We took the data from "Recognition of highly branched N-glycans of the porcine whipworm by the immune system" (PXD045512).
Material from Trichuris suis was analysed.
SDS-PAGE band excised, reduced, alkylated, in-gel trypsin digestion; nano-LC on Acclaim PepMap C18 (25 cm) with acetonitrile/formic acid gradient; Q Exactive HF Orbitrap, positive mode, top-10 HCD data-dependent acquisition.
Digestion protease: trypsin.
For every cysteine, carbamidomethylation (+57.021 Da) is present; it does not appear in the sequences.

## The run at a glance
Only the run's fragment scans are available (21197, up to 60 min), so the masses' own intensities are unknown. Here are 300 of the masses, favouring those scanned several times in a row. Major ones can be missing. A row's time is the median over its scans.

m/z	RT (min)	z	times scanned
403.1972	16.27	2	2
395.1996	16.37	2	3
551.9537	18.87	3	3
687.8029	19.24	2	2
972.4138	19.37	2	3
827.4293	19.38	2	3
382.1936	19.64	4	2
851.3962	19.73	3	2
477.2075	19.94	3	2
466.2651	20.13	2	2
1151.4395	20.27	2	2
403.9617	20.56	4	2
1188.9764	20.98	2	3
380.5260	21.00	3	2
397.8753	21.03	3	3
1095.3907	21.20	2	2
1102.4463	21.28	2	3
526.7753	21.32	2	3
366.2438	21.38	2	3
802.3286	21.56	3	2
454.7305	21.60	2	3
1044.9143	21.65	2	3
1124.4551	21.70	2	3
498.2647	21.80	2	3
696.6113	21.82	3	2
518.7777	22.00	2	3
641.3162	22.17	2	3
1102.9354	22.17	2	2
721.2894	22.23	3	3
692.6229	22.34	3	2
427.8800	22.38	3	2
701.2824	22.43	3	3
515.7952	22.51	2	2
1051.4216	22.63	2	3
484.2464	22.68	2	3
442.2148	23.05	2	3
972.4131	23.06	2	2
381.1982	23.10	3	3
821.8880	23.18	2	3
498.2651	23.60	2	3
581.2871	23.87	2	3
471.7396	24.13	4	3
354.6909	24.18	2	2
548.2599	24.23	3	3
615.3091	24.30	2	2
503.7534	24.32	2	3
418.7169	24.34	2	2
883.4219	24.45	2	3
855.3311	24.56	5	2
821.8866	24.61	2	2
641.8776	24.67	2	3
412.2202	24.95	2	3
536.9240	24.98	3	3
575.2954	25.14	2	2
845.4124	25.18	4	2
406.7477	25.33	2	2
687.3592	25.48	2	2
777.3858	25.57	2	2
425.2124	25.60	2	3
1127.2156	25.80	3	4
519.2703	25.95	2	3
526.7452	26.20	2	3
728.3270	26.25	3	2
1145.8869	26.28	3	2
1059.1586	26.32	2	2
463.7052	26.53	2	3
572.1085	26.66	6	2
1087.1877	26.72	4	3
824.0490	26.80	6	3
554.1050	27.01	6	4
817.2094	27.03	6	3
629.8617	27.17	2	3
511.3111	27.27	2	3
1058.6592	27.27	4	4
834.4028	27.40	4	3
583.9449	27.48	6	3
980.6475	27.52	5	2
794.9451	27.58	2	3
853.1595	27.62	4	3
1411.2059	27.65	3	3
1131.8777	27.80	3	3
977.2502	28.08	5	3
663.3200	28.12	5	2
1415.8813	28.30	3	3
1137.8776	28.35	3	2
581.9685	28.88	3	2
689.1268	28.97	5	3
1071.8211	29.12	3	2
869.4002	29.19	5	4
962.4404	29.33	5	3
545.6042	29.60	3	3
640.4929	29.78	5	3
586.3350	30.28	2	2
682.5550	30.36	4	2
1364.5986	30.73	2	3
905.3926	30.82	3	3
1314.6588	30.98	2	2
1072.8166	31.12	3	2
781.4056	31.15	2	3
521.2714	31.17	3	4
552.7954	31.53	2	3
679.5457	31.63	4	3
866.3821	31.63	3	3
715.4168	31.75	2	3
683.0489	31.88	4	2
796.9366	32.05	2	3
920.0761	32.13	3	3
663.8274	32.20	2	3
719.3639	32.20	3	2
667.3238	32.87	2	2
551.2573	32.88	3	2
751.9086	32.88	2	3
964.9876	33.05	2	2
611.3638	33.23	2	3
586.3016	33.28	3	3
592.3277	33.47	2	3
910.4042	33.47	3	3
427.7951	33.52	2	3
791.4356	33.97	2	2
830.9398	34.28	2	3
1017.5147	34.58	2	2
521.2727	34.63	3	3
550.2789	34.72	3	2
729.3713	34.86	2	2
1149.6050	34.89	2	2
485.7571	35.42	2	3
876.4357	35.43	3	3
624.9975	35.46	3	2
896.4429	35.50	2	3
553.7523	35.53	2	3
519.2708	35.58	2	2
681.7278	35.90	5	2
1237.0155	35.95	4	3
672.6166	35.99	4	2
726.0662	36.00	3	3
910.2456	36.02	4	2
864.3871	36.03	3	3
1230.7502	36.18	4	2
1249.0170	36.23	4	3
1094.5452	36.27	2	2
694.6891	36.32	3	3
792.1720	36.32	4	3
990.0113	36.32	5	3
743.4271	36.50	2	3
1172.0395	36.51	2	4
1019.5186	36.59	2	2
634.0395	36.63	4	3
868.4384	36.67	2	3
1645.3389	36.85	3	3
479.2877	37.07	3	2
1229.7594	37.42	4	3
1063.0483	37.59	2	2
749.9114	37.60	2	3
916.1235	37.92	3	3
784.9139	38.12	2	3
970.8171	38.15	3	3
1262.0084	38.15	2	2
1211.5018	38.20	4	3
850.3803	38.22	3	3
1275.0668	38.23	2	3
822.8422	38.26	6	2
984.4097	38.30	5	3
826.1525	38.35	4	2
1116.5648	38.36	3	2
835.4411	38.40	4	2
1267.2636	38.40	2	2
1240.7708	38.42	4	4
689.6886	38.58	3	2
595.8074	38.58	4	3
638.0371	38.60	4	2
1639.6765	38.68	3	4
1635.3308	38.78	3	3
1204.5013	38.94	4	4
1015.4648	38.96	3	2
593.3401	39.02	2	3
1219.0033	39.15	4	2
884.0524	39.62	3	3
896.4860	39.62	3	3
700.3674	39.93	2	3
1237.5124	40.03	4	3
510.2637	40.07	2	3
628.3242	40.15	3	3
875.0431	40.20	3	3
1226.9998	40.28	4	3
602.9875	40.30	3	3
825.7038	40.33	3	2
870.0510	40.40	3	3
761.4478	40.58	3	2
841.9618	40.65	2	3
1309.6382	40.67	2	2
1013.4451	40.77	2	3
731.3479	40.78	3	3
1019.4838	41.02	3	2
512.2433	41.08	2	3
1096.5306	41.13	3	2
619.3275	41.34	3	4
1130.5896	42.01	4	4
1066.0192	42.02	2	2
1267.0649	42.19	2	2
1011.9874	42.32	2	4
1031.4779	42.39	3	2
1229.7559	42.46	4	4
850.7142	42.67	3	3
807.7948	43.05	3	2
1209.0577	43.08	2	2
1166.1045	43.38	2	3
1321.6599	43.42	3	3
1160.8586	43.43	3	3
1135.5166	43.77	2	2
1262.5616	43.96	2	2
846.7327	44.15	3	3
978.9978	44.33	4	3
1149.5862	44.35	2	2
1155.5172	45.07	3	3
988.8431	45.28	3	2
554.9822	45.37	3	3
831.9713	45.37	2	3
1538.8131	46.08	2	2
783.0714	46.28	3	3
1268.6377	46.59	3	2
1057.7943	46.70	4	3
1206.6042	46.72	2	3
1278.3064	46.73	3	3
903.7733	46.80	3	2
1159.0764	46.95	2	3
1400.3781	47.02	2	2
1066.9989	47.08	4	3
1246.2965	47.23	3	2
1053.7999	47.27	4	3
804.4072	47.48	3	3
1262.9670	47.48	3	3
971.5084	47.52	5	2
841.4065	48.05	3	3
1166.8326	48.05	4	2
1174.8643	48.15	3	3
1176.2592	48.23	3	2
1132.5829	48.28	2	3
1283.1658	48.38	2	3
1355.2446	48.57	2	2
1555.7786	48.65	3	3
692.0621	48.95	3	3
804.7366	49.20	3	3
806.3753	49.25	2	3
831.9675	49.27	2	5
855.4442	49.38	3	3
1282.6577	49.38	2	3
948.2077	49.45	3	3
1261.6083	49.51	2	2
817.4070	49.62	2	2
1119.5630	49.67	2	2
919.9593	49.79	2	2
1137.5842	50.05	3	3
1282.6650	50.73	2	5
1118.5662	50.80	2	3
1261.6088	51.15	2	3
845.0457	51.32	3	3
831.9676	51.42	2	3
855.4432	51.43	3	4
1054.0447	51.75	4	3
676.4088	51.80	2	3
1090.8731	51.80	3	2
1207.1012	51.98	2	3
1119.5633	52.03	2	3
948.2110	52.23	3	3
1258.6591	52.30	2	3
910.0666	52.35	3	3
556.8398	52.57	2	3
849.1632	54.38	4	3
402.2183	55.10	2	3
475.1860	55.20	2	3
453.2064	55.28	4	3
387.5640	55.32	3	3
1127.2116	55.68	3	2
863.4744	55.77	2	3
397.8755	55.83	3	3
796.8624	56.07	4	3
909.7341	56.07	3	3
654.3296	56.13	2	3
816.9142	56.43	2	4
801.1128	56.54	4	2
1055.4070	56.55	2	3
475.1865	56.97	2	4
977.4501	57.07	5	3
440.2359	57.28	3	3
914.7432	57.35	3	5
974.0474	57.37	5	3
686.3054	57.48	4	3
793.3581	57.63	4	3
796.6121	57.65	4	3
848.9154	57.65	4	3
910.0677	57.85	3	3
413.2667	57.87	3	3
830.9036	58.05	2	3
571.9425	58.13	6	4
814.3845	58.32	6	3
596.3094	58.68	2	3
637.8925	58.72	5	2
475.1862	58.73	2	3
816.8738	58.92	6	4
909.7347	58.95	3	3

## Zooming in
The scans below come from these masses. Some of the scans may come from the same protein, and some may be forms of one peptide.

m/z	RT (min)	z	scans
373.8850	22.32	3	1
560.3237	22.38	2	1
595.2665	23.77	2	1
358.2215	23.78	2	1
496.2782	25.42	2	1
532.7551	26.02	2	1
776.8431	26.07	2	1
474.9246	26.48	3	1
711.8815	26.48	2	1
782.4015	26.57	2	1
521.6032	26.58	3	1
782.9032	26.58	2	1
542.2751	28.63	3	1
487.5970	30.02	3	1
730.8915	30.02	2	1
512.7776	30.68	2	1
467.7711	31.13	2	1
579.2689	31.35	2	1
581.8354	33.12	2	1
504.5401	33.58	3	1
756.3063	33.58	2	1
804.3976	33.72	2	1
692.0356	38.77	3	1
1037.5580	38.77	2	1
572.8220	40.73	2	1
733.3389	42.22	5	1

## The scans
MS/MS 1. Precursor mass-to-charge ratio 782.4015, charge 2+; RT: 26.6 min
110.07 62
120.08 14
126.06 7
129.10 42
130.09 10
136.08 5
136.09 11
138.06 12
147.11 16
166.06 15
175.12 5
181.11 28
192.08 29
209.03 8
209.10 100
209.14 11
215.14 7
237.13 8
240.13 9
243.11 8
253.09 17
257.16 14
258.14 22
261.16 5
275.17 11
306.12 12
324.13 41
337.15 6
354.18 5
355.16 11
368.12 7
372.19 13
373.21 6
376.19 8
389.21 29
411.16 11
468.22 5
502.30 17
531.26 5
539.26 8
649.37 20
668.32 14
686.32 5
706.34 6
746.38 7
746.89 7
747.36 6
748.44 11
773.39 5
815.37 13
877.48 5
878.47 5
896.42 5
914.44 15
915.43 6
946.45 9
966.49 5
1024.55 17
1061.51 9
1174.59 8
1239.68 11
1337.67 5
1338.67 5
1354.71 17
Putative peptide: AHDSKFEVFLNQK with an M+1 precursor
Est. probability: 0.99
Source protein: Galectin (M513_04814, A0A085MAM6)
Fragment assignments: 209.10 (b2); 110.07 (Imm-H); 129.10 (y1-H2O); 324.13 (b3); 389.21 (y3); 181.11 (a2); 258.14 (y2-NH3); 649.37 (y5); 1354.71 (y11); 1024.55 (y8); 502.30 (y4); 253.09 (internal HD); 147.11 (y1); 914.44 (b8); 120.08 (Imm-F); 257.16 (y2-H2O); 668.32 (b6-H2O); 815.37 (b7); 372.19 (y3-NH3); 306.12 (b3-H2O); 748.44 (y6); 1239.68 (y10); 411.16 (b4); 275.17 (y2); 130.09 (y1-NH3); 1061.51 (b9); 376.19 (internal FEV); 539.26 (b5); 243.11 (internal NQ); 1174.59 (b10); 746.38 (y12++); 686.32 (b6); 896.42 (b8-H2O); 773.39 (parent-NH3++); 877.48 (y7); 1338.67 (y11-NH3 isotope); 531.26 (b9++); 261.16 (internal FL); 1337.67 (y11-NH3)

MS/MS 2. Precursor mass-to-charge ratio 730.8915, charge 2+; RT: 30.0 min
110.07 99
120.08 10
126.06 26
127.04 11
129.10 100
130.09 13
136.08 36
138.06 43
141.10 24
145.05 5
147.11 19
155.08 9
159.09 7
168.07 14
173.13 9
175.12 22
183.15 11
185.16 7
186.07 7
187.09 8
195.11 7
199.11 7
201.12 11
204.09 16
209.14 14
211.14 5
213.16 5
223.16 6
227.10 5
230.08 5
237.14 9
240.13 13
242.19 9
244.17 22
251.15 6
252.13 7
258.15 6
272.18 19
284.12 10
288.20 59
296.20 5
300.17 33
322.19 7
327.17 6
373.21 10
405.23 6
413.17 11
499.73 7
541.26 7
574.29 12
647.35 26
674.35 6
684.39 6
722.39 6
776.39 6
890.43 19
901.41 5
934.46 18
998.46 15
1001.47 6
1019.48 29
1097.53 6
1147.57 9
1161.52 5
Putative peptide: ISLKENEPFDLR
Est. probability: 0.99
Source protein: Galectin (M513_04814, A0A085MAM6)
Fragment assignments: 288.20 (y2); 1019.48 (y8); 647.35 (y5); 175.12 (y1); 890.43 (y7); 574.29 (y9++); 201.12 (b2); 120.08 (Imm-F); 1147.57 (y9); 173.13 (a2); 674.35 (y11++); 1001.47 (y8-H2O); 776.39 (y6); 296.20 (b3-H2O)

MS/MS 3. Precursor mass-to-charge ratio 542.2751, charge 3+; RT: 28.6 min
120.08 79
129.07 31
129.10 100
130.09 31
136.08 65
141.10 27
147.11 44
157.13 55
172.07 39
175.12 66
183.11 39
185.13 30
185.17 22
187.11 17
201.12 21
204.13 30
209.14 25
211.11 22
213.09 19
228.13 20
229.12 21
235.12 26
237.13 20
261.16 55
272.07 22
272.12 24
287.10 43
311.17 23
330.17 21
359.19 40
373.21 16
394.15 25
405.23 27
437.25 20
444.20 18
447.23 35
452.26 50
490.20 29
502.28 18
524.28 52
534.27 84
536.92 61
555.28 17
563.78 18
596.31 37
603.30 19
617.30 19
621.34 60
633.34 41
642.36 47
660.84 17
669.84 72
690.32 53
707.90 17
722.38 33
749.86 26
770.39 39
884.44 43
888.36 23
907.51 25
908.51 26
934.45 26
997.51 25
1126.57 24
Putative peptide: INGDVELNHVSWGGK
Est. probability: 0.99
Source protein: Galectin (M513_04814, A0A085MAM6)
Fragment assignments: 129.10 (y1-H2O); 534.27 (y5); 261.16 (y3); 147.11 (y1); 884.44 (y8); 287.10 (internal NGD); 633.34 (y6); 770.39 (y7); 447.23 (y4); 130.09 (y1-NH3); 204.13 (y2); 1126.57 (y10); 272.12 (internal GDV); 211.11 (b2-NH3); 228.13 (b2); 563.78 (y10++); 187.11 (y2-NH3); 555.28 (y10-NH3++)

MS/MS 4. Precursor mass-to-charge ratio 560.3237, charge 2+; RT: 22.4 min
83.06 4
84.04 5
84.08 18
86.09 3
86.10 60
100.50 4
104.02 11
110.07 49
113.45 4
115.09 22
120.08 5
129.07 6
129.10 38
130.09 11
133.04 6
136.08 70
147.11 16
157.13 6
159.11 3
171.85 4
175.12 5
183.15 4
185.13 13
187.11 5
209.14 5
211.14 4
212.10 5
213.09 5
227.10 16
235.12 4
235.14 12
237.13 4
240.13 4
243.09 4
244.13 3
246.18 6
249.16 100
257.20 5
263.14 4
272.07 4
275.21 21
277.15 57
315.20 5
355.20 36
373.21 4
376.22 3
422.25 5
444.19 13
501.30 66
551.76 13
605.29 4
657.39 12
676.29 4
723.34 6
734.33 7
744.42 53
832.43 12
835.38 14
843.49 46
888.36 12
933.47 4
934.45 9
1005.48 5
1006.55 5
Putative peptide: LYVSGVPEKK
Est. probability: 0.99
Source protein: Galectin (M513_04814, A0A085MAM6)
Fragment assignments: 249.16 (a2); 136.08 (Imm-Y); 501.30 (y4); 86.10 (Imm-L/I); 277.15 (b2); 744.42 (y7); 843.49 (y8); 129.10 (y1-H2O); 355.20 (internal PEK); 275.21 (y2); 84.08 (Imm-K-NH3); 147.11 (y1); 227.10 (internal PE); 235.14 (internal YV-CO); 657.39 (y6); 130.09 (y1-NH3); 84.04 (Imm-E-H2O); 187.11 (internal VS); 257.20 (y2-H2O); 422.25 (y8++); 263.14 (internal YV); 244.13 (internal VSG); 159.11 (internal VS-CO); 376.22 (b3)

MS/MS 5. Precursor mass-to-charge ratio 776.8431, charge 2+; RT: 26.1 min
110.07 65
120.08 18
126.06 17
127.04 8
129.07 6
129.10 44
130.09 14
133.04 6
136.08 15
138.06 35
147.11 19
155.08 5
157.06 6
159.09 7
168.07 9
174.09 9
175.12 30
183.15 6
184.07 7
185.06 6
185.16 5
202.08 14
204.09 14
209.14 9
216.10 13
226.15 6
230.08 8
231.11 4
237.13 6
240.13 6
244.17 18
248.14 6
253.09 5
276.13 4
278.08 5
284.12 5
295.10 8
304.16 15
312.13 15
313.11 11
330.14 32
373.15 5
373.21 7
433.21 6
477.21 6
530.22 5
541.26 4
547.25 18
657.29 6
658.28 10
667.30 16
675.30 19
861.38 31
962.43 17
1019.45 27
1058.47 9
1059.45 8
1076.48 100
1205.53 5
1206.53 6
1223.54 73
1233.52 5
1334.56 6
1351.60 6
Putative peptide: NSQFGGTWQNEER
Est. probability: 0.99
Source protein: Galectin (M513_04814, A0A085MAM6)
Fragment assignments: 1076.48 (y9); 1223.54 (y10); 330.14 (b3); 861.38 (y6); 175.12 (y1); 1019.45 (y8); 675.30 (y5); 547.25 (y4); 120.08 (Imm-F); 962.43 (y7); 667.30 (y11-H2O++); 312.13 (b3-H2O); 304.16 (y2); 202.08 (b2); 216.10 (internal SQ); 313.11 (b3-NH3); 658.28 (y5-NH3); 174.09 (a2); 1058.47 (y9-H2O); 1059.45 (y9-NH3); 184.07 (b2-H2O); 159.09 (Imm-W); 433.21 (y3); 1351.60 (y11); 477.21 (b4); 657.29 (y5-H2O); 1206.53 (y10-NH3); 248.14 (internal QF-CO); 185.06 (b2-NH3); 1205.53 (y10-H2O); 530.22 (y4-NH3); 276.13 (internal QF)

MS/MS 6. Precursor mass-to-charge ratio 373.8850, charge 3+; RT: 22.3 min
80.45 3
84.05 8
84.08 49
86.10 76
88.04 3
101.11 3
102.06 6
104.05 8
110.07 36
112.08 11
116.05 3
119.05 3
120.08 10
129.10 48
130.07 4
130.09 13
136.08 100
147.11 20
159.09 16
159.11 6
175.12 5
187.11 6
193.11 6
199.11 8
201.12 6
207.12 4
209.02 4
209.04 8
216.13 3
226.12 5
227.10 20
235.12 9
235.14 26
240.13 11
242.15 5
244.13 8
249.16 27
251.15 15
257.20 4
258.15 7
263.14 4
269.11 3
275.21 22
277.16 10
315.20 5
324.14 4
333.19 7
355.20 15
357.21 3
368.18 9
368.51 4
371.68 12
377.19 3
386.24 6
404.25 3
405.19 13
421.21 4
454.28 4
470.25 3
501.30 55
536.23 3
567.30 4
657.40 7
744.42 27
Same neutral mass as scan 4, in a different charge state and at about the same time. The peaks in common include that scan's b2, y1, y2, y4, y6 and y7.
Putative peptide: LYVSGVPEKK
Est. probability: 0.99
Source protein: Galectin (M513_04814, A0A085MAM6)
Fragment assignments: 136.08 (Imm-Y); 86.10 (Imm-L/I); 501.30 (y4); 84.08 (Imm-K-NH3); 129.10 (y1-H2O); 249.16 (a2); 744.42 (y7); 235.14 (internal YV-CO); 275.21 (y2); 227.10 (internal PE); 147.11 (y1); 355.20 (internal PEK); 251.15 (y4++); 130.09 (y1-NH3); 240.13 (internal EK-H2O); 277.16 (b2); 244.13 (internal VSG); 199.11 (internal PE-CO); 84.05 (Imm-E-H2O); 657.40 (y6); 258.15 (internal EK); 102.06 (Imm-E); 159.11 (internal VS-CO); 187.11 (internal VS); 386.24 (y3-H2O); 226.12 (internal VSG-H2O); 242.15 (y4-H2O++); 263.14 (internal YV); 257.20 (y2-H2O); 101.11 (Imm-K); 404.25 (y3)

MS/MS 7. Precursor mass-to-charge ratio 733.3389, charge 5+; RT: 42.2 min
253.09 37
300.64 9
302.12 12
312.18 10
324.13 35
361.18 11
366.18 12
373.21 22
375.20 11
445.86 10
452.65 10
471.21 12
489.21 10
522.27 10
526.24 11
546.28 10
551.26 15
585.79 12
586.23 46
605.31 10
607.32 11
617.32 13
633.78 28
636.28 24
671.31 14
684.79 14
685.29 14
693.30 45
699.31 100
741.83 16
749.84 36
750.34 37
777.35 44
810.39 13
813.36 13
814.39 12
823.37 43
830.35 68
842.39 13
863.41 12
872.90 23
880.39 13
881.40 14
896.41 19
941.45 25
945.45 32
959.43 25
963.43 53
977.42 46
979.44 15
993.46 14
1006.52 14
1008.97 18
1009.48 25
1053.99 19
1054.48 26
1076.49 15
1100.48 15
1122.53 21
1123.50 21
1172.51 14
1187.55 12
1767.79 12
Putative peptide: DHAFDLMFVNEVHSFQVFINGNHWCAYAHR with an M+1 precursor
Est. probability: 0.99
Source protein: Galectin (M513_04814, A0A085MAM6)
Fragment assignments: 699.31 (b6); 830.35 (b7); 963.43 (y7); 586.23 (b5); 977.42 (b8); 693.30 (y11++); 777.35 (y6); 823.37 (y13++); 750.34 (y12++ isotope); 253.09 (b2); 749.84 (y12++); 324.13 (b3); 1009.48 (b17++ isotope); 959.43 (b16++); 636.28 (y10++); 872.90 (y14++); 1122.53 (y18++); 1053.99 (y17++); 1008.97 (b17++); 1076.49 (b9); 1100.48 (y8); 1172.51 (b10-H2O); 685.29 (y11-NH3++ isotope); 684.79 (y11-NH3++); 671.31 (a6); 617.32 (y5); 813.36 (b14-NH3++); 1187.55 (b20-NH3++); 366.18 (internal EVH); 471.21 (b4); 375.20 (internal FQV); 546.28 (y4); 312.18 (y2); 522.27 (internal FQVF); 489.21 (b8++)

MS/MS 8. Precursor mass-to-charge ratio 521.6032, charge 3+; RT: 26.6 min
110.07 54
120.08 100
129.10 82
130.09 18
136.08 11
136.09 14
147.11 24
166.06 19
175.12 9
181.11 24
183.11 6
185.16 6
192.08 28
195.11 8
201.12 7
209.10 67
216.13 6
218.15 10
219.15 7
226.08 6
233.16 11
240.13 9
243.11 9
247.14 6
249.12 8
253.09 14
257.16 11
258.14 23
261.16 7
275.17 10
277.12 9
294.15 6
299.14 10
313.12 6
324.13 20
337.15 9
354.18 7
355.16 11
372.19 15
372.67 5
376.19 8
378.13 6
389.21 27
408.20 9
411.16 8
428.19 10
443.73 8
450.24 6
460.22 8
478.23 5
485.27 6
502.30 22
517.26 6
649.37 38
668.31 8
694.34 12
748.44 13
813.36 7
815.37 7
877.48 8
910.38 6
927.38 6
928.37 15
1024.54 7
Putative peptide: AHDSKFEVFLNQK
Est. probability: 0.99
Source protein: Galectin (M513_04814, A0A085MAM6)
Fragment assignments: 120.08 (Imm-F); 129.10 (y1-H2O); 209.10 (b2); 110.07 (Imm-H); 649.37 (y5); 389.21 (y3); 181.11 (a2); 147.11 (y1); 258.14 (y2-NH3); 502.30 (y4); 324.13 (b3); 130.09 (y1-NH3); 372.19 (y3-NH3); 253.09 (internal HD); 748.44 (y6); 257.16 (y2-H2O); 233.16 (internal FL-CO); 275.17 (y2); 277.12 (internal FE); 243.11 (internal NQ); 877.48 (y7); 376.19 (internal FEV); 195.11 (y3++); 668.31 (b6-H2O); 411.16 (b4); 249.12 (internal FE-CO); 815.37 (b7); 219.15 (internal VF-CO); 1024.54 (y8); 261.16 (internal FL); 247.14 (internal VF); 216.13 (internal SK); 485.27 (y4-NH3); 478.23 (internal DSKF)

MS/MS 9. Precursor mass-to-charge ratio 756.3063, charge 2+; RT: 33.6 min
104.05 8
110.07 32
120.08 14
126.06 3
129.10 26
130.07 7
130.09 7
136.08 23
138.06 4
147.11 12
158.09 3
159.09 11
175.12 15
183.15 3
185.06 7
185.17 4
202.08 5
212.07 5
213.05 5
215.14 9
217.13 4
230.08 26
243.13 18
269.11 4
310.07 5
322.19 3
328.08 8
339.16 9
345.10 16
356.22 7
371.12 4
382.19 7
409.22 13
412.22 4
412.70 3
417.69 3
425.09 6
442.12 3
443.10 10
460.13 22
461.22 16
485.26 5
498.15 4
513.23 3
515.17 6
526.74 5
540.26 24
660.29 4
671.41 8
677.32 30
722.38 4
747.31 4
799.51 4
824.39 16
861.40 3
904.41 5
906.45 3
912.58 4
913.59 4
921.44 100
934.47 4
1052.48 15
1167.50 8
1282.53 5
Putative peptide: DNDDMPFHMSFR
Est. probability: 0.99
Source protein: Galectin (M513_04814, A0A085MAM6)
Fragment assignments: 921.44 (y7); 110.07 (Imm-H); 677.32 (y5); 230.08 (b2); 540.26 (y4); 460.13 (b4); 824.39 (y6); 461.22 (y7++); 345.10 (b3); 1052.48 (y8); 175.12 (y1); 120.08 (Imm-F); 409.22 (y3); 443.10 (b4-NH3); 1167.50 (y9); 104.05 (Imm-M); 328.08 (b3-NH3); 382.19 (internal PFH); 213.05 (b2-NH3); 526.74 (y8++); 212.07 (b2-H2O); 904.41 (y7-NH3); 1282.53 (y10); 202.08 (a2); 269.11 (internal HM); 660.29 (y5-NH3); 442.12 (b4-H2O); 322.19 (y2); 158.09 (y1-NH3); 412.70 (y6++); 513.23 (internal MPFH)

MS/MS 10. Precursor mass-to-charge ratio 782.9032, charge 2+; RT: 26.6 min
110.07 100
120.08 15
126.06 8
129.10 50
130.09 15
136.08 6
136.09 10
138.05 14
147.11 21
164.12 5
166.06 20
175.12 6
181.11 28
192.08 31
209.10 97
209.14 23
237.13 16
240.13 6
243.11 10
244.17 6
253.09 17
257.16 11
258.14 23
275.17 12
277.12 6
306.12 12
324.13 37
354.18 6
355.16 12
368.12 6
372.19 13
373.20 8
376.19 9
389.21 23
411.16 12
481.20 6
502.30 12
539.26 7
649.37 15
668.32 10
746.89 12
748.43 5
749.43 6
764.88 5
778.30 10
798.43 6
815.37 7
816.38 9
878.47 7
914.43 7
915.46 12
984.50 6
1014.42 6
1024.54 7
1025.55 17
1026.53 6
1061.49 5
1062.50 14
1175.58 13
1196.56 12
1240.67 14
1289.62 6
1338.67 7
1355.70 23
Putative peptide: AHDSKFEVFLNQK with an M+2 precursor
Est. probability: 0.99
Source protein: Galectin (M513_04814, A0A085MAM6)
Fragment assignments: 110.07 (Imm-H); 209.10 (b2); 129.10 (y1-H2O); 324.13 (b3); 181.11 (a2); 389.21 (y3); 258.14 (y2-NH3); 147.11 (y1); 253.09 (internal HD); 130.09 (y1-NH3); 649.37 (y5); 120.08 (Imm-F); 372.19 (y3-NH3); 502.30 (y4); 275.17 (y2); 306.12 (b3-H2O); 411.16 (b4); 257.16 (y2-H2O); 243.11 (internal NQ); 668.32 (b6-H2O); 816.38 (b7 isotope); 376.19 (internal FEV); 539.26 (b5); 815.37 (b7); 914.43 (b8); 749.43 (y6 isotope); 277.12 (internal FE); 748.43 (y6)

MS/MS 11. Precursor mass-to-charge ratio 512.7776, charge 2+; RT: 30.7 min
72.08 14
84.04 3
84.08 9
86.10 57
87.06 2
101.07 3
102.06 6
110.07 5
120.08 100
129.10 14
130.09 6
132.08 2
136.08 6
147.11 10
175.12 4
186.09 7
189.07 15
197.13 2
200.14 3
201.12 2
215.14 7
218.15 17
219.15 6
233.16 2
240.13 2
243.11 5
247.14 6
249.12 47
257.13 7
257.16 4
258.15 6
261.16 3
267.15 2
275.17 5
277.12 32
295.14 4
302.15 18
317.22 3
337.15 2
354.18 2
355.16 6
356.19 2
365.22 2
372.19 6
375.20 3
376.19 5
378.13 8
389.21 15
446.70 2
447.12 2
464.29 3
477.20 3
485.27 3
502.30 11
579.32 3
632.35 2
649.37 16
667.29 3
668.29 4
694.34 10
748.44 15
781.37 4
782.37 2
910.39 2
Against scan 8, this peptide measures about 538.25 Da lighter. Shared peaks include scan 8's y1, y2, y3, y4, y5 and y6. Moved by the same mass: that scan's b7 to 277.12 (b2 here).
Putative peptide: FEVFLNQK
Est. probability: 0.99
Source protein: Galectin (M513_04814, A0A085MAM6)
Fragment assignments: 120.08 (Imm-F); 86.10 (Imm-L/I); 249.12 (a2); 277.12 (b2); 649.37 (y5); 748.44 (y6); 389.21 (y3); 72.08 (Imm-V); 129.10 (y1-H2O); 502.30 (y4); 147.11 (y1); 84.08 (Imm-K-NH3); 247.14 (internal VF); 219.15 (internal VF-CO); 372.19 (y3-NH3); 258.15 (y2-NH3); 102.06 (Imm-E); 130.09 (y1-NH3); 275.17 (y2); 243.11 (internal NQ); 376.19 (b3); 257.16 (y2-H2O); 375.20 (internal FLN); 84.04 (Imm-E-H2O); 261.16 (internal FL); 101.07 (Imm-Q); 485.27 (y4-NH3); 233.16 (internal FL-CO); 356.19 (internal LNQ); 87.06 (Imm-N); 632.35 (y5-NH3)

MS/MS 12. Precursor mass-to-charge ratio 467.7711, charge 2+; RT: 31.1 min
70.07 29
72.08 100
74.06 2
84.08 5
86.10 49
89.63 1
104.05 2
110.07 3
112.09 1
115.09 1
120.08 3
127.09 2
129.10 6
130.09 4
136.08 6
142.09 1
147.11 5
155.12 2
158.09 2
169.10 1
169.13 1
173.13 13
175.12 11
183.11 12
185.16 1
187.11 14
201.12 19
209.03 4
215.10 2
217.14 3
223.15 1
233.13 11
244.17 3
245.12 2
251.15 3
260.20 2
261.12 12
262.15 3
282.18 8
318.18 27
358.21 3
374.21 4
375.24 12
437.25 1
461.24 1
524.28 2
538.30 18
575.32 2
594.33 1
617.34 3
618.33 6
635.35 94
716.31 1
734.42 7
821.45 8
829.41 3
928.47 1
Putative peptide: LSVPYLSR
Est. probability: 0.99
Source protein: Galectin (M513_04814, A0A085MAM6)
Fragment assignments: 72.08 (Imm-V); 635.35 (y5); 86.10 (Imm-L/I); 70.07 (Imm-P); 318.18 (y5++); 201.12 (b2); 538.30 (y4); 187.11 (internal SV); 173.13 (a2); 261.12 (internal PY); 375.24 (y3); 183.11 (b2-H2O); 233.13 (internal PY-CO); 175.12 (y1); 821.45 (y7); 282.18 (b3-H2O); 734.42 (y6); 136.08 (Imm-Y); 618.33 (y5-NH3); 374.21 (internal PYL); 358.21 (y3-NH3); 617.34 (y5-H2O); 262.15 (y2); 245.12 (y2-NH3); 158.09 (y1-NH3); 112.09 (Imm-R-NH3); 461.24 (internal PYLS); 169.10 (internal SV-H2O)

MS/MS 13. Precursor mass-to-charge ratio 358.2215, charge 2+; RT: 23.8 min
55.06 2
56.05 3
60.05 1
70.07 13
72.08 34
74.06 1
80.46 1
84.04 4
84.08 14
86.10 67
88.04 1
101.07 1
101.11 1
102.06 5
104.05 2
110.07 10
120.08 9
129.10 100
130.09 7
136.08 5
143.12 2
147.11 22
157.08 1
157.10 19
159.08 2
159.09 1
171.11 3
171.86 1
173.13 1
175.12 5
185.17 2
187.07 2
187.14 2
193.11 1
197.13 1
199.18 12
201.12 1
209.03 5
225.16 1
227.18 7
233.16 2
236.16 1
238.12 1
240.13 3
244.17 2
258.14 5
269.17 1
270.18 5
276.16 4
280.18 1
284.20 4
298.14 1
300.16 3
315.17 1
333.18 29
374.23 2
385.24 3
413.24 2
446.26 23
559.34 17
Putative peptide: GVLLGEK
Est. probability: 0.98
Source protein: Galectin (M513_04814, A0A085MAM6)
Fragment assignments: 129.10 (a2); 86.10 (Imm-L/I); 72.08 (Imm-V); 333.18 (y3); 446.26 (y4); 147.11 (y1); 157.10 (b2); 559.34 (y5); 84.08 (Imm-K-NH3); 199.18 (internal LL-CO); 130.09 (y1-NH3); 227.18 (internal LL); 270.18 (b3); 258.14 (y2-H2O); 102.06 (Imm-E); 276.16 (y2); 84.04 (Imm-E-H2O); 284.20 (internal LLG); 300.16 (internal LGE); 171.11 (internal LG); 187.07 (internal GE); 413.24 (internal LLGE); 159.08 (internal GE-CO); 143.12 (internal LG-CO); 315.17 (y3-H2O); 101.11 (Imm-K); 280.18 (y5++)

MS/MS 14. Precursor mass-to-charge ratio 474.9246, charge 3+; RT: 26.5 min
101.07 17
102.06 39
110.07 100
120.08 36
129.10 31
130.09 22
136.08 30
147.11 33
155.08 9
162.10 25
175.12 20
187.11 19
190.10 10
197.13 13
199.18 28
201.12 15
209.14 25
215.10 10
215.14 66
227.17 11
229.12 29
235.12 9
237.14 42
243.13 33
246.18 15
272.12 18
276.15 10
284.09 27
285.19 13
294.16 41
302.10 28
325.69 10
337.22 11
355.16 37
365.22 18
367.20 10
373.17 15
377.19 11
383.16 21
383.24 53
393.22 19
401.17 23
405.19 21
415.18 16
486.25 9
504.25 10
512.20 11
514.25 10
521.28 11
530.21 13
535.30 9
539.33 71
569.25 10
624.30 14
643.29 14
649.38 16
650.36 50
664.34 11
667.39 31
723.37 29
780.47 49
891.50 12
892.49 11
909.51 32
Putative peptide: IEGDVELQGVHVK
Est. probability: 0.99
Source protein: Galectin (M513_04814, A0A085MAM6)
Fragment assignments: 110.07 (Imm-H); 539.33 (y5); 215.14 (a2); 383.24 (y3); 650.36 (y6-NH3); 780.47 (y7); 237.14 (internal VH); 294.16 (internal GVH); 102.06 (Imm-E); 147.11 (y1); 243.13 (b2); 909.51 (y8); 129.10 (y1-H2O); 667.39 (y6); 229.12 (internal VE); 302.10 (internal EGD); 284.09 (internal EGD-H2O); 209.14 (internal VH-CO); 401.17 (internal EGDV); 130.09 (y1-NH3); 393.22 (internal GVHV); 187.11 (internal DV-CO); 272.12 (internal GDV); 101.07 (Imm-Q); 415.18 (b4); 246.18 (y2); 201.12 (internal VE-CO); 643.29 (b6); 891.50 (y8-H2O); 892.49 (y8-NH3); 325.69 (y6-NH3++); 514.25 (b5); 215.10 (internal DV); 486.25 (a5)

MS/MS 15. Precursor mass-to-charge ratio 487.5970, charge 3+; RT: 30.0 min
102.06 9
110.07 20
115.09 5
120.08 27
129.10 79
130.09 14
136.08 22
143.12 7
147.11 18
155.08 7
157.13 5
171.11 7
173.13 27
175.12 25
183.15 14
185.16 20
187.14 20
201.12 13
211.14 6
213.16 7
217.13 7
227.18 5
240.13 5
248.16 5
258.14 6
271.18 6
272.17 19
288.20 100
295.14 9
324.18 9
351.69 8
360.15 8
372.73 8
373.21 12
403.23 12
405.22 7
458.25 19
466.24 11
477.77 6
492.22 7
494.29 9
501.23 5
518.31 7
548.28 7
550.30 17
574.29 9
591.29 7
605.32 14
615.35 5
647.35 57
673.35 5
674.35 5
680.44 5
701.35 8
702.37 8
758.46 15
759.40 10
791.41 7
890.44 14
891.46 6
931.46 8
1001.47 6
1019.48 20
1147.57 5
The same neutral mass as scan 2, at another charge and at about the same time. Shared peaks include that scan's y1, y2, y5, y7, y8, y9, y9++ and y11++.
Putative peptide: ISLKENEPFDLR
Est. probability: 0.99
Source protein: Galectin (M513_04814, A0A085MAM6)
Fragment assignments: 288.20 (y2); 647.35 (y5); 120.08 (Imm-F); 173.13 (a2); 175.12 (y1); 1019.48 (y8); 550.30 (y4); 890.44 (y7); 201.12 (b2); 403.23 (y3); 324.18 (y5++); 102.06 (Imm-E); 574.29 (y9++); 360.15 (internal PFD); 1001.47 (y8-H2O); 271.18 (y2-NH3); 258.14 (internal KE); 240.13 (internal KE-H2O); 501.23 (internal KENE); 1147.57 (y9); 674.35 (y11++)

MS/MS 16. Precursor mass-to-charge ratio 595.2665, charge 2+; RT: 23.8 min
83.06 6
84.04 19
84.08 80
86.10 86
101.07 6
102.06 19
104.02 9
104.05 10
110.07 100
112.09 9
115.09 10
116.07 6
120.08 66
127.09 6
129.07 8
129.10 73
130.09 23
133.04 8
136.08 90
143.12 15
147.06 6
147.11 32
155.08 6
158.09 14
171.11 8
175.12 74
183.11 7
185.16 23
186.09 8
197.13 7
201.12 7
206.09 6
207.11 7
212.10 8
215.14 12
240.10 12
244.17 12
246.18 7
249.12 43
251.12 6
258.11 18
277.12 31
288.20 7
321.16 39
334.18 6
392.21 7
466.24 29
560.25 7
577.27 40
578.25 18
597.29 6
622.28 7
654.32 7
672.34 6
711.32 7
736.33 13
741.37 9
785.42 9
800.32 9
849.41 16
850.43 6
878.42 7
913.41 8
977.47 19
Putative peptide: FELNM[Oxidation]M[Oxidation]TGSK
Est. probability: 0.90
Source protein: Galectin (M513_04814, A0A085MAM6)
Fragment assignments: 86.10 (Imm-L/I); 84.08 (Imm-K-NH3); 129.10 (y1-H2O); 120.08 (Imm-F); 249.12 (a2); 147.11 (y1); 277.12 (b2); 130.09 (y1-NH3); 102.06 (Imm-E); 84.04 (Imm-E-H2O); 849.41 (y8-CH4SO); 736.33 (y7-CH4SO); 104.05 (Imm-M); 800.32 (y7); 913.41 (y8); 392.21 (y4)

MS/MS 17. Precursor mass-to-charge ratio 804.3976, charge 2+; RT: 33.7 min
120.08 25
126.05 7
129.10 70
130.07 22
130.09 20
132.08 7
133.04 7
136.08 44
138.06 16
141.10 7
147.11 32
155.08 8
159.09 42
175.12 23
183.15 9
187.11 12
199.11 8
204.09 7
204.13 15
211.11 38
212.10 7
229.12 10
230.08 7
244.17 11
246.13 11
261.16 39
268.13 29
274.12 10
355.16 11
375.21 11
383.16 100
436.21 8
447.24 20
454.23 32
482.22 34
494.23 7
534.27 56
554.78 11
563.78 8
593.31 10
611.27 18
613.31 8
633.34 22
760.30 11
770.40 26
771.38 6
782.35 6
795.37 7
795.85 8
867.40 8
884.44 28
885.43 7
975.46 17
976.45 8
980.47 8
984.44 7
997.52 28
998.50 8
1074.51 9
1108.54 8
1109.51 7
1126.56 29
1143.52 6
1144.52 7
Compared with scan 3, the neutral mass is about 17.02 Da lighter. Shared peaks include scan 3's y3, y4, y5, y6, y7, y8, y10 and y10++. Moved by the same mass: that scan's b2 to 211.11.
Putative peptide: IN[Ammonia-loss]GDVELNHVSWGGK
Est. probability: 0.75
Source protein: Galectin (M513_04814, A0A085MAM6), if the peptide is right
Fragment assignments: 383.16 (b4); 129.10 (y1-H2O); 534.27 (y5); 159.09 (Imm-W); 261.16 (y3); 211.11 (b2); 482.22 (b5); 147.11 (y1); 454.23 (a5); 268.13 (b3); 1126.56 (y10); 997.52 (y9); 884.44 (y8); 770.40 (y7); 633.34 (y6); 130.09 (y1-NH3); 447.24 (y4); 611.27 (b6); 975.46 (b9); 204.13 (y2); 187.11 (y2-NH3); 554.78 (y10-H2O++); 355.16 (a4); 274.12 (internal SW); 229.12 (internal VE); 1074.51 (b10); 613.31 (y11++); 1108.54 (y10-H2O); 563.78 (y10++); 1144.52 (b11-NH3); 494.23 (internal ELNH)

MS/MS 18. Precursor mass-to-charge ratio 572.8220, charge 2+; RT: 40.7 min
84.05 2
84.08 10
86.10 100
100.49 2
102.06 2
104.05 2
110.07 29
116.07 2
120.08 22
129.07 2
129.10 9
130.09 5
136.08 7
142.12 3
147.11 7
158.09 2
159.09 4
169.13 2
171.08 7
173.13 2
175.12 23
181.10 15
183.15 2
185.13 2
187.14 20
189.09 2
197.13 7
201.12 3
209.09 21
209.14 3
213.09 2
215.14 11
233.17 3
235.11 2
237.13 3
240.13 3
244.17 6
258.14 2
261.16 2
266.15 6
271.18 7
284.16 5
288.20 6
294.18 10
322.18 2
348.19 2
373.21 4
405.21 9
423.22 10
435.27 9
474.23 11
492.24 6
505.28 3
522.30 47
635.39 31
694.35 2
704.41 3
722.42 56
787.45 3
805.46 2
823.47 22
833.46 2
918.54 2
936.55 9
Putative peptide: [Gln->pyro-Glu]-QPLTSISFIR
Est. probability: 0.99
Source protein: Galectin (M513_04814, A0A085MAM6)
Fragment assignments: 86.10 (Imm-L/I); 722.42 (y6); 522.30 (y4); 635.39 (y5); 175.12 (y1); 823.47 (y7); 120.08 (Imm-F); 209.09 (b2); 187.14 (internal LT-CO); 181.10 (a2); 215.14 (internal LT); 294.18 (a3); 423.22 (b4); 936.55 (y8); 405.21 (b4-H2O); 435.27 (y3); 271.18 (y2-NH3); 171.08 (internal TS-H2O); 197.13 (internal LT-H2O); 288.20 (y2); 492.24 (b5-H2O); 505.28 (y4-NH3); 704.41 (y6-H2O); 201.12 (internal SI); 233.17 (internal FI-CO); 261.16 (internal FI); 84.05 (a1); 173.13 (internal SI-CO); 235.11 (internal SF); 158.09 (y1-NH3); 348.19 (internal ISF); 189.09 (internal TS); 805.46 (y7-H2O); 322.18 (b3); 918.54 (y8-H2O)

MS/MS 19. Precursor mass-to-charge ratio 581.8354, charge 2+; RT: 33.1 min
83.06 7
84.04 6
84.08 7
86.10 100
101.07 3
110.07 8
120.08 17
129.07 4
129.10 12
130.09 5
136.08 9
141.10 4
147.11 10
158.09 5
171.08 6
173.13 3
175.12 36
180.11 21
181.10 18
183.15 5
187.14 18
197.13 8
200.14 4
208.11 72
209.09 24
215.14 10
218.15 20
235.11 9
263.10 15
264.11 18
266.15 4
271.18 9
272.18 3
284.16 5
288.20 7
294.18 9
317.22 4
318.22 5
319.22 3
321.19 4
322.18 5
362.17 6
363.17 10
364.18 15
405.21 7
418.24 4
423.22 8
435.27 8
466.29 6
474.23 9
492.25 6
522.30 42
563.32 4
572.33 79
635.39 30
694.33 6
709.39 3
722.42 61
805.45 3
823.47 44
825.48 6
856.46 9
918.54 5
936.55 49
Putative peptide: QPLTSISFIR with an M+1 precursor
Est. probability: 0.99
Source protein: Galectin (M513_04814, A0A085MAM6)
Fragment assignments: 86.10 (Imm-L/I); 572.33 (parent-H2O++); 208.11 (b2-H2O); 722.42 (y6); 936.55 (y8); 823.47 (y7); 522.30 (y4); 175.12 (y1); 635.39 (y5); 209.09 (b2-NH3); 187.14 (internal LT-CO); 120.08 (Imm-F); 215.14 (internal LT); 856.46 (b8-H2O); 235.11 (internal SF); 271.18 (y2-NH3); 423.22 (b4-NH3); 197.13 (internal LT-H2O); 435.27 (y3); 288.20 (y2); 84.04 (Imm-Q-NH3); 158.09 (y1-NH3); 918.54 (y8-H2O); 322.18 (b3-NH3); 418.24 (y3-NH3); 321.19 (b3-H2O); 709.39 (b7-H2O); 101.07 (a1); 805.45 (y7-H2O)

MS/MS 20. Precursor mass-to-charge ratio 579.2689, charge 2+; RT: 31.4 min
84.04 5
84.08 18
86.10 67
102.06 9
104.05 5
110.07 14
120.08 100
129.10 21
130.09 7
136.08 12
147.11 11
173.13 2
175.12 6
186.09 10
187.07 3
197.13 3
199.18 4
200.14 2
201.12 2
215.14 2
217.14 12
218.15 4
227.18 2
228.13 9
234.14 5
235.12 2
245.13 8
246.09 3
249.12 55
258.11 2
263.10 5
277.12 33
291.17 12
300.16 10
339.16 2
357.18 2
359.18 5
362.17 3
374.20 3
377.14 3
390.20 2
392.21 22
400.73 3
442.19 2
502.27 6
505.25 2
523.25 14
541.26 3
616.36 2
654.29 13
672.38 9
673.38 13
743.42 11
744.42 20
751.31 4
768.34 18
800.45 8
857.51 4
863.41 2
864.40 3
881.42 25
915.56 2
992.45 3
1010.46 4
Compared with scan 16, this peptide measures about 32.00 Da lighter. Recurring here: scan 16's b2, y1 and y4. Moved by the same mass: scan 16's y7 to 768.34, y8 to 881.42.
Putative peptide: FELNMMTGSK
Est. probability: 0.99
Source protein: Galectin (M513_04814, A0A085MAM6)
Fragment assignments: 120.08 (Imm-F); 86.10 (Imm-L/I); 249.12 (a2); 277.12 (b2); 881.42 (y8); 392.21 (y4); 129.10 (y1-H2O); 84.08 (Imm-K-NH3); 768.34 (y7); 523.25 (y5); 654.29 (y6); 291.17 (y3); 147.11 (y1); 228.13 (internal LN); 102.06 (Imm-E); 130.09 (y1-NH3); 359.18 (internal LNM); 104.05 (Imm-M); 84.04 (Imm-E-H2O); 234.14 (y2); 1010.46 (y9); 751.31 (y7-NH3); 246.09 (internal NM); 992.45 (y9-H2O); 864.40 (y8-NH3); 374.20 (y4-H2O); 863.41 (y8-H2O); 339.16 (internal ELN-H2O); 390.20 (b3); 357.18 (internal ELN); 505.25 (y5-H2O); 200.14 (internal LN-CO)
Probable co-eluting peptide: ADLIAGLAAGQR, charge 2, m/z 578.33; its peaks: 175.12 (y1); 187.07 (b2); 300.16 (b3); 502.27 (y5); 672.38 (y7); 743.42 (y8)

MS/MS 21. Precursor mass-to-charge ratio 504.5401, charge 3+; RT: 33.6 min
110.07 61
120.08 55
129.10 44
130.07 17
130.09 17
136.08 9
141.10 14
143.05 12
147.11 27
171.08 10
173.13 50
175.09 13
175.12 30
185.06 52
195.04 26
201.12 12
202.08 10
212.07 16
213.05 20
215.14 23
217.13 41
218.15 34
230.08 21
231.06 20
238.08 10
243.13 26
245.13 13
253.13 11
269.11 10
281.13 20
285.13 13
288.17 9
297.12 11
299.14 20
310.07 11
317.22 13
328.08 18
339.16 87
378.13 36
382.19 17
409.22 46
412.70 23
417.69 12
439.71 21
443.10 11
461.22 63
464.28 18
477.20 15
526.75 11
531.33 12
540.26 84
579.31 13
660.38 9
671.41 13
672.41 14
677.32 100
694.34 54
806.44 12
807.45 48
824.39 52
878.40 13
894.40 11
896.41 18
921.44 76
Same neutral mass as scan 9, at another charge and at about the same time. Recurring here: scan 9's y3, y4, y5, y6, y6++, y7, y7++ and y8++.
Putative peptide: DNDDMPFHMSFR
Est. probability: 0.99
Source protein: Galectin (M513_04814, A0A085MAM6)
Fragment assignments: 677.32 (y5); 339.16 (y5++); 540.26 (y4); 921.44 (y7); 461.22 (y7++); 110.07 (Imm-H); 120.08 (Imm-F); 824.39 (y6); 409.22 (y3); 217.13 (internal PF-CO); 175.12 (y1); 412.70 (y6++); 230.08 (b2); 231.06 (internal DD); 213.05 (b2-NH3); 328.08 (b3-NH3); 382.19 (internal PFH); 212.07 (b2-H2O); 245.13 (internal PF); 285.13 (internal FH); 526.75 (y8++); 443.10 (b4-NH3); 202.08 (a2); 269.11 (internal HM)

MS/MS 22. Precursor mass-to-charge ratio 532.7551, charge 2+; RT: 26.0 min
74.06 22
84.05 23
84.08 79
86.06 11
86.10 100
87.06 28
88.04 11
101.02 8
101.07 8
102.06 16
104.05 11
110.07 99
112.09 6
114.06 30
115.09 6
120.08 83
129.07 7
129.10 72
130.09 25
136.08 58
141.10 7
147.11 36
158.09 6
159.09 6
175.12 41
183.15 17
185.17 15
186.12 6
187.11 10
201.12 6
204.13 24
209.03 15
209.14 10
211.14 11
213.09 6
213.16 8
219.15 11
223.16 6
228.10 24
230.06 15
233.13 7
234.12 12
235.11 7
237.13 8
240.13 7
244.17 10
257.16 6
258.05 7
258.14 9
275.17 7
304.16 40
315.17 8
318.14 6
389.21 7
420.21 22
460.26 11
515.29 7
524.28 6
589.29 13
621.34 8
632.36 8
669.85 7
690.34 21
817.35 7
Putative peptide: [Acetyl]-ANFTEANQK
Est. probability: 0.99
Source protein: Galectin (M513_04814, A0A085MAM6)
Fragment assignments: 120.08 (Imm-F); 84.08 (Imm-K-NH3); 129.10 (y1-H2O); 147.11 (y1); 114.06 (b1); 87.06 (Imm-N); 130.09 (y1-NH3); 228.10 (b2); 84.05 (Imm-E-H2O); 74.06 (Imm-T); 690.34 (y6); 102.06 (Imm-E); 589.29 (y5); 86.06 (a1); 460.26 (y4); 258.14 (y2-NH3); 101.07 (Imm-Q); 275.17 (y2); 389.21 (y3); 257.16 (y2-H2O)

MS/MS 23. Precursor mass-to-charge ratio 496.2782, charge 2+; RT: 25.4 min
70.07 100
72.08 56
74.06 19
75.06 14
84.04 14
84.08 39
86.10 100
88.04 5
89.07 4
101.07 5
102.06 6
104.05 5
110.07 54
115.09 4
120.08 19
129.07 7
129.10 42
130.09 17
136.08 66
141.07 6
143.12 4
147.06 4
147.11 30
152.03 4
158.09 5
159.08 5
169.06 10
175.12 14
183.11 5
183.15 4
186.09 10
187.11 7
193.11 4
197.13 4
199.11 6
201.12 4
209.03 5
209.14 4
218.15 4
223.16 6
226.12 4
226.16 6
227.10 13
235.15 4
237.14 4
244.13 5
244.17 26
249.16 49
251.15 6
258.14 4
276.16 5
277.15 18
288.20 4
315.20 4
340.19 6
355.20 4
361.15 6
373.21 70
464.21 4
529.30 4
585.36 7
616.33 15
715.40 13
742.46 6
Compared with scan 4, the neutral mass is about 128.09 Da lighter. Shared peaks include scan 4's b2 and y1. Shifted by that mass: that scan's y4 to 373.21 (y3 here), y6 to 529.30 (y5 here), y7 to 616.33 (y6 here), y8 to 715.40 (y7 here).
Putative peptide: LYVSGVPEK
Est. probability: 0.99
Source protein: Galectin (M513_04814, A0A085MAM6)
Fragment assignments: 70.07 (Imm-P); 86.10 (Imm-L/I); 373.21 (y3); 136.08 (Imm-Y); 72.08 (Imm-V); 249.16 (a2); 129.10 (y1-H2O); 84.08 (Imm-K-NH3); 147.11 (y1); 277.15 (b2); 130.09 (y1-NH3); 616.33 (y6); 84.04 (Imm-E-H2O); 227.10 (internal PE); 715.40 (y7); 187.11 (internal VS); 199.11 (internal PE-CO); 102.06 (Imm-E); 244.13 (internal VSG); 276.16 (y2); 258.14 (y2-H2O); 197.13 (internal VP); 355.20 (y3-H2O); 226.12 (internal VSG-H2O); 529.30 (y5)

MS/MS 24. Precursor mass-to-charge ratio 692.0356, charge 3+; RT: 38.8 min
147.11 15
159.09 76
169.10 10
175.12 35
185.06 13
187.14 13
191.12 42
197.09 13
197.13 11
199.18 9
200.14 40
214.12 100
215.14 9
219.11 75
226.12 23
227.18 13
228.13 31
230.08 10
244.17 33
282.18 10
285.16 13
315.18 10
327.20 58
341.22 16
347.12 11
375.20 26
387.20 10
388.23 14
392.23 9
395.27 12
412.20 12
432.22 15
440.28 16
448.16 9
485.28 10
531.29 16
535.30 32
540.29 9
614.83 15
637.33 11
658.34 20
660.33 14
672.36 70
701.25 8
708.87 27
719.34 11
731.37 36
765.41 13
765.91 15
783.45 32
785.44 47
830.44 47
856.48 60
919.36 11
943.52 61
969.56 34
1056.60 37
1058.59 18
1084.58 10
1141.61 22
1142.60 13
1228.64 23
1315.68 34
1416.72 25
Putative peptide: FAVNILTSSGDIALHFNVR
Est. probability: 0.90
Source protein: Galectin (M513_04814, A0A085MAM6)
Fragment assignments: 219.11 (b2); 672.36 (y5); 856.48 (y7); 327.20 (internal VNI); 785.44 (y6); 191.12 (a2); 175.12 (y1); 1315.68 (y12); 969.56 (y8); 535.30 (y4); 708.87 (y13++); 1416.72 (y13); 1228.64 (y11); 1141.61 (y10); 658.34 (y12++); 440.28 (internal VNIL); 341.22 (internal NIL); 614.83 (y11++); 432.22 (b4); 388.23 (y3); 285.16 (internal AVN); 765.41 (y14++); 347.12 (internal SSGD); 485.28 (y8++); 1084.58 (y9)

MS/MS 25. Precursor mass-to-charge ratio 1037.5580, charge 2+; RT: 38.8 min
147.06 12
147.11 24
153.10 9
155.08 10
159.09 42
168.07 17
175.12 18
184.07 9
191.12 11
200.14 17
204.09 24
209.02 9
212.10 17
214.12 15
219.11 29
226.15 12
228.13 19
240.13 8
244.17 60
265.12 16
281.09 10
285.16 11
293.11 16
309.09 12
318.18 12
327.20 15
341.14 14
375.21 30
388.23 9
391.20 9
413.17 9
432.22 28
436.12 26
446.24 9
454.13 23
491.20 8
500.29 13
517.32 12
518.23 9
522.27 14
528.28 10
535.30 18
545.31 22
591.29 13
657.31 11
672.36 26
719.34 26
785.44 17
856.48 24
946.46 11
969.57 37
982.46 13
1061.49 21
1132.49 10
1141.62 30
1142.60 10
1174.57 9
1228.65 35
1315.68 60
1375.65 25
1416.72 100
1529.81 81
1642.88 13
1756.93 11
Same neutral mass as scan 24, in a different charge state and at about the same time. Recurring here: scan 24's y5, y6, y7, y8, y10, y11, y12 and y13.
Putative peptide: FAVNILTSSGDIALHFNVR
Est. probability: 0.99
Source protein: Galectin (M513_04814, A0A085MAM6)
Fragment assignments: 1416.72 (y13); 1529.81 (y14); 1315.68 (y12); 969.57 (y8); 1228.65 (y11); 1141.62 (y10); 219.11 (b2); 432.22 (b4); 672.36 (y5); 856.48 (y7); 545.31 (b5); 228.13 (internal NI); 175.12 (y1); 535.30 (y4); 785.44 (y6); 200.14 (internal NI-CO); 327.20 (internal VNI); 214.12 (internal VN); 1642.88 (y15); 517.32 (a5); 318.18 (b3); 191.12 (a2); 1756.93 (y16); 285.16 (internal AVN); 528.28 (b5-NH3); 388.23 (y3)

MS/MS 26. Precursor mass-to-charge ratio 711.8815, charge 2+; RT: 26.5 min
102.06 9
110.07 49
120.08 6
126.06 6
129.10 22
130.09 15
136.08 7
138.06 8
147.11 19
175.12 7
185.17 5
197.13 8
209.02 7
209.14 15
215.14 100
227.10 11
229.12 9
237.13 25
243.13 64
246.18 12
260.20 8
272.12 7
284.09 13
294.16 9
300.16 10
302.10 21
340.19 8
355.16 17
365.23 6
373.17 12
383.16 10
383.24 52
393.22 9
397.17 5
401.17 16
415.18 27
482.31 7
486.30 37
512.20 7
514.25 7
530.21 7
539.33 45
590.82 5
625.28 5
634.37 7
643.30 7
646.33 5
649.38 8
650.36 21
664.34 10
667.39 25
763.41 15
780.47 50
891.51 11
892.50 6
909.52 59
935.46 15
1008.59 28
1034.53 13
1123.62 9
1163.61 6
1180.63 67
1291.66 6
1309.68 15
Same neutral mass as scan 14, in a different charge state and at about the same time. Recurring here: that scan's b6, y1, y2, y3, y5, y6, y7 and y8.
Putative peptide: IEGDVELQGVHVK
Est. probability: 0.99
Source protein: Galectin (M513_04814, A0A085MAM6)
Fragment assignments: 215.14 (a2); 1180.63 (y11); 243.13 (b2); 909.52 (y8); 383.24 (y3); 780.47 (y7); 110.07 (Imm-H); 539.33 (y5); 1008.59 (y9); 415.18 (b4); 667.39 (y6); 237.13 (internal VH); 129.10 (y1-H2O); 650.36 (y6-NH3); 302.10 (internal EGD); 147.11 (y1); 401.17 (internal EGDV); 209.14 (internal VH-CO); 1309.68 (y12); 130.09 (y1-NH3); 284.09 (internal EGD-H2O); 246.18 (y2); 891.51 (y8-H2O); 300.16 (b3); 1123.62 (y10); 393.22 (internal GVHV); 294.16 (internal GVH); 229.12 (internal VE); 102.06 (Imm-E); 482.31 (y4); 643.30 (b6); 272.12 (internal GDV); 514.25 (b5); 892.50 (y8-NH3); 1163.61 (y11-NH3); 1291.66 (y12-H2O); 365.23 (y3-H2O); 646.33 (y12-H2O++); 625.28 (b6-H2O); 397.17 (b4-H2O); 590.82 (y11++)

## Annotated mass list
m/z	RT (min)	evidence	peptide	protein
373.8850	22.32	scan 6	LYVSGVPEKK	Galectin (A0A085MAM6)
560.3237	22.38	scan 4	LYVSGVPEKK	Galectin (A0A085MAM6)
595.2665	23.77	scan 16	FELNM[Oxidation]M[Oxidation]TGSK	Galectin (A0A085MAM6)
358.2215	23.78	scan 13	GVLLGEK	Galectin (A0A085MAM6)
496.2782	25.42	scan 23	LYVSGVPEK	Galectin (A0A085MAM6)
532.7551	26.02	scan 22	[Acetyl]-ANFTEANQK	Galectin (A0A085MAM6)
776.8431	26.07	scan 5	NSQFGGTWQNEER	Galectin (A0A085MAM6)
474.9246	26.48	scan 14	IEGDVELQGVHVK	Galectin (A0A085MAM6)
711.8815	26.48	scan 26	IEGDVELQGVHVK	Galectin (A0A085MAM6)
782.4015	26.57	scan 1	AHDSKFEVFLNQK with an M+1 precursor	Galectin (A0A085MAM6)
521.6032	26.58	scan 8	AHDSKFEVFLNQK	Galectin (A0A085MAM6)
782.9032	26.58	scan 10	AHDSKFEVFLNQK with an M+2 precursor	Galectin (A0A085MAM6)
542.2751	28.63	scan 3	INGDVELNHVSWGGK	Galectin (A0A085MAM6)
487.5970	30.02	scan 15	ISLKENEPFDLR	Galectin (A0A085MAM6)
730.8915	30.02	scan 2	ISLKENEPFDLR	Galectin (A0A085MAM6)
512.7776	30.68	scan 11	FEVFLNQK	Galectin (A0A085MAM6)
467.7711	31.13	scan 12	LSVPYLSR	Galectin (A0A085MAM6)
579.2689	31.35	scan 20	FELNMMTGSK	Galectin (A0A085MAM6)
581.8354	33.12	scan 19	QPLTSISFIR with an M+1 precursor	Galectin (A0A085MAM6)
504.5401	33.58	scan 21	DNDDMPFHMSFR	Galectin (A0A085MAM6)
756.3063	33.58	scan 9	DNDDMPFHMSFR	Galectin (A0A085MAM6)
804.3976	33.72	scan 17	IN[Ammonia-loss]GDVELNHVSWGGK (uncertain)	Galectin (A0A085MAM6), if the peptide is right
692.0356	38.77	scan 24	FAVNILTSSGDIALHFNVR	Galectin (A0A085MAM6)
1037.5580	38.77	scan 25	FAVNILTSSGDIALHFNVR	Galectin (A0A085MAM6)
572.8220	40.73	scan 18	[Gln->pyro-Glu]-QPLTSISFIR	Galectin (A0A085MAM6)
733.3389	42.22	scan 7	DHAFDLMFVNEVHSFQVFINGNHWCAYAHR with an M+1 precursor	Galectin (A0A085MAM6)

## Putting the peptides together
- Scans 1, 2, 3, 4, 5, 6, 7, 8, 9, 10, 11, 12, 13, 14, 15, 16, 18, 19, 20, 21, 22, 23, 24, 25 and 26: 16 peptides of Galectin (M513_04814, A0A085MAM6). These scans cover residues 2-18, 34-62, 86-97, 100-112, 121-145, 191-200, 204-222, 234-246, 255-284 and 295-307 of its 307 residues. Scan 17 may belong here too.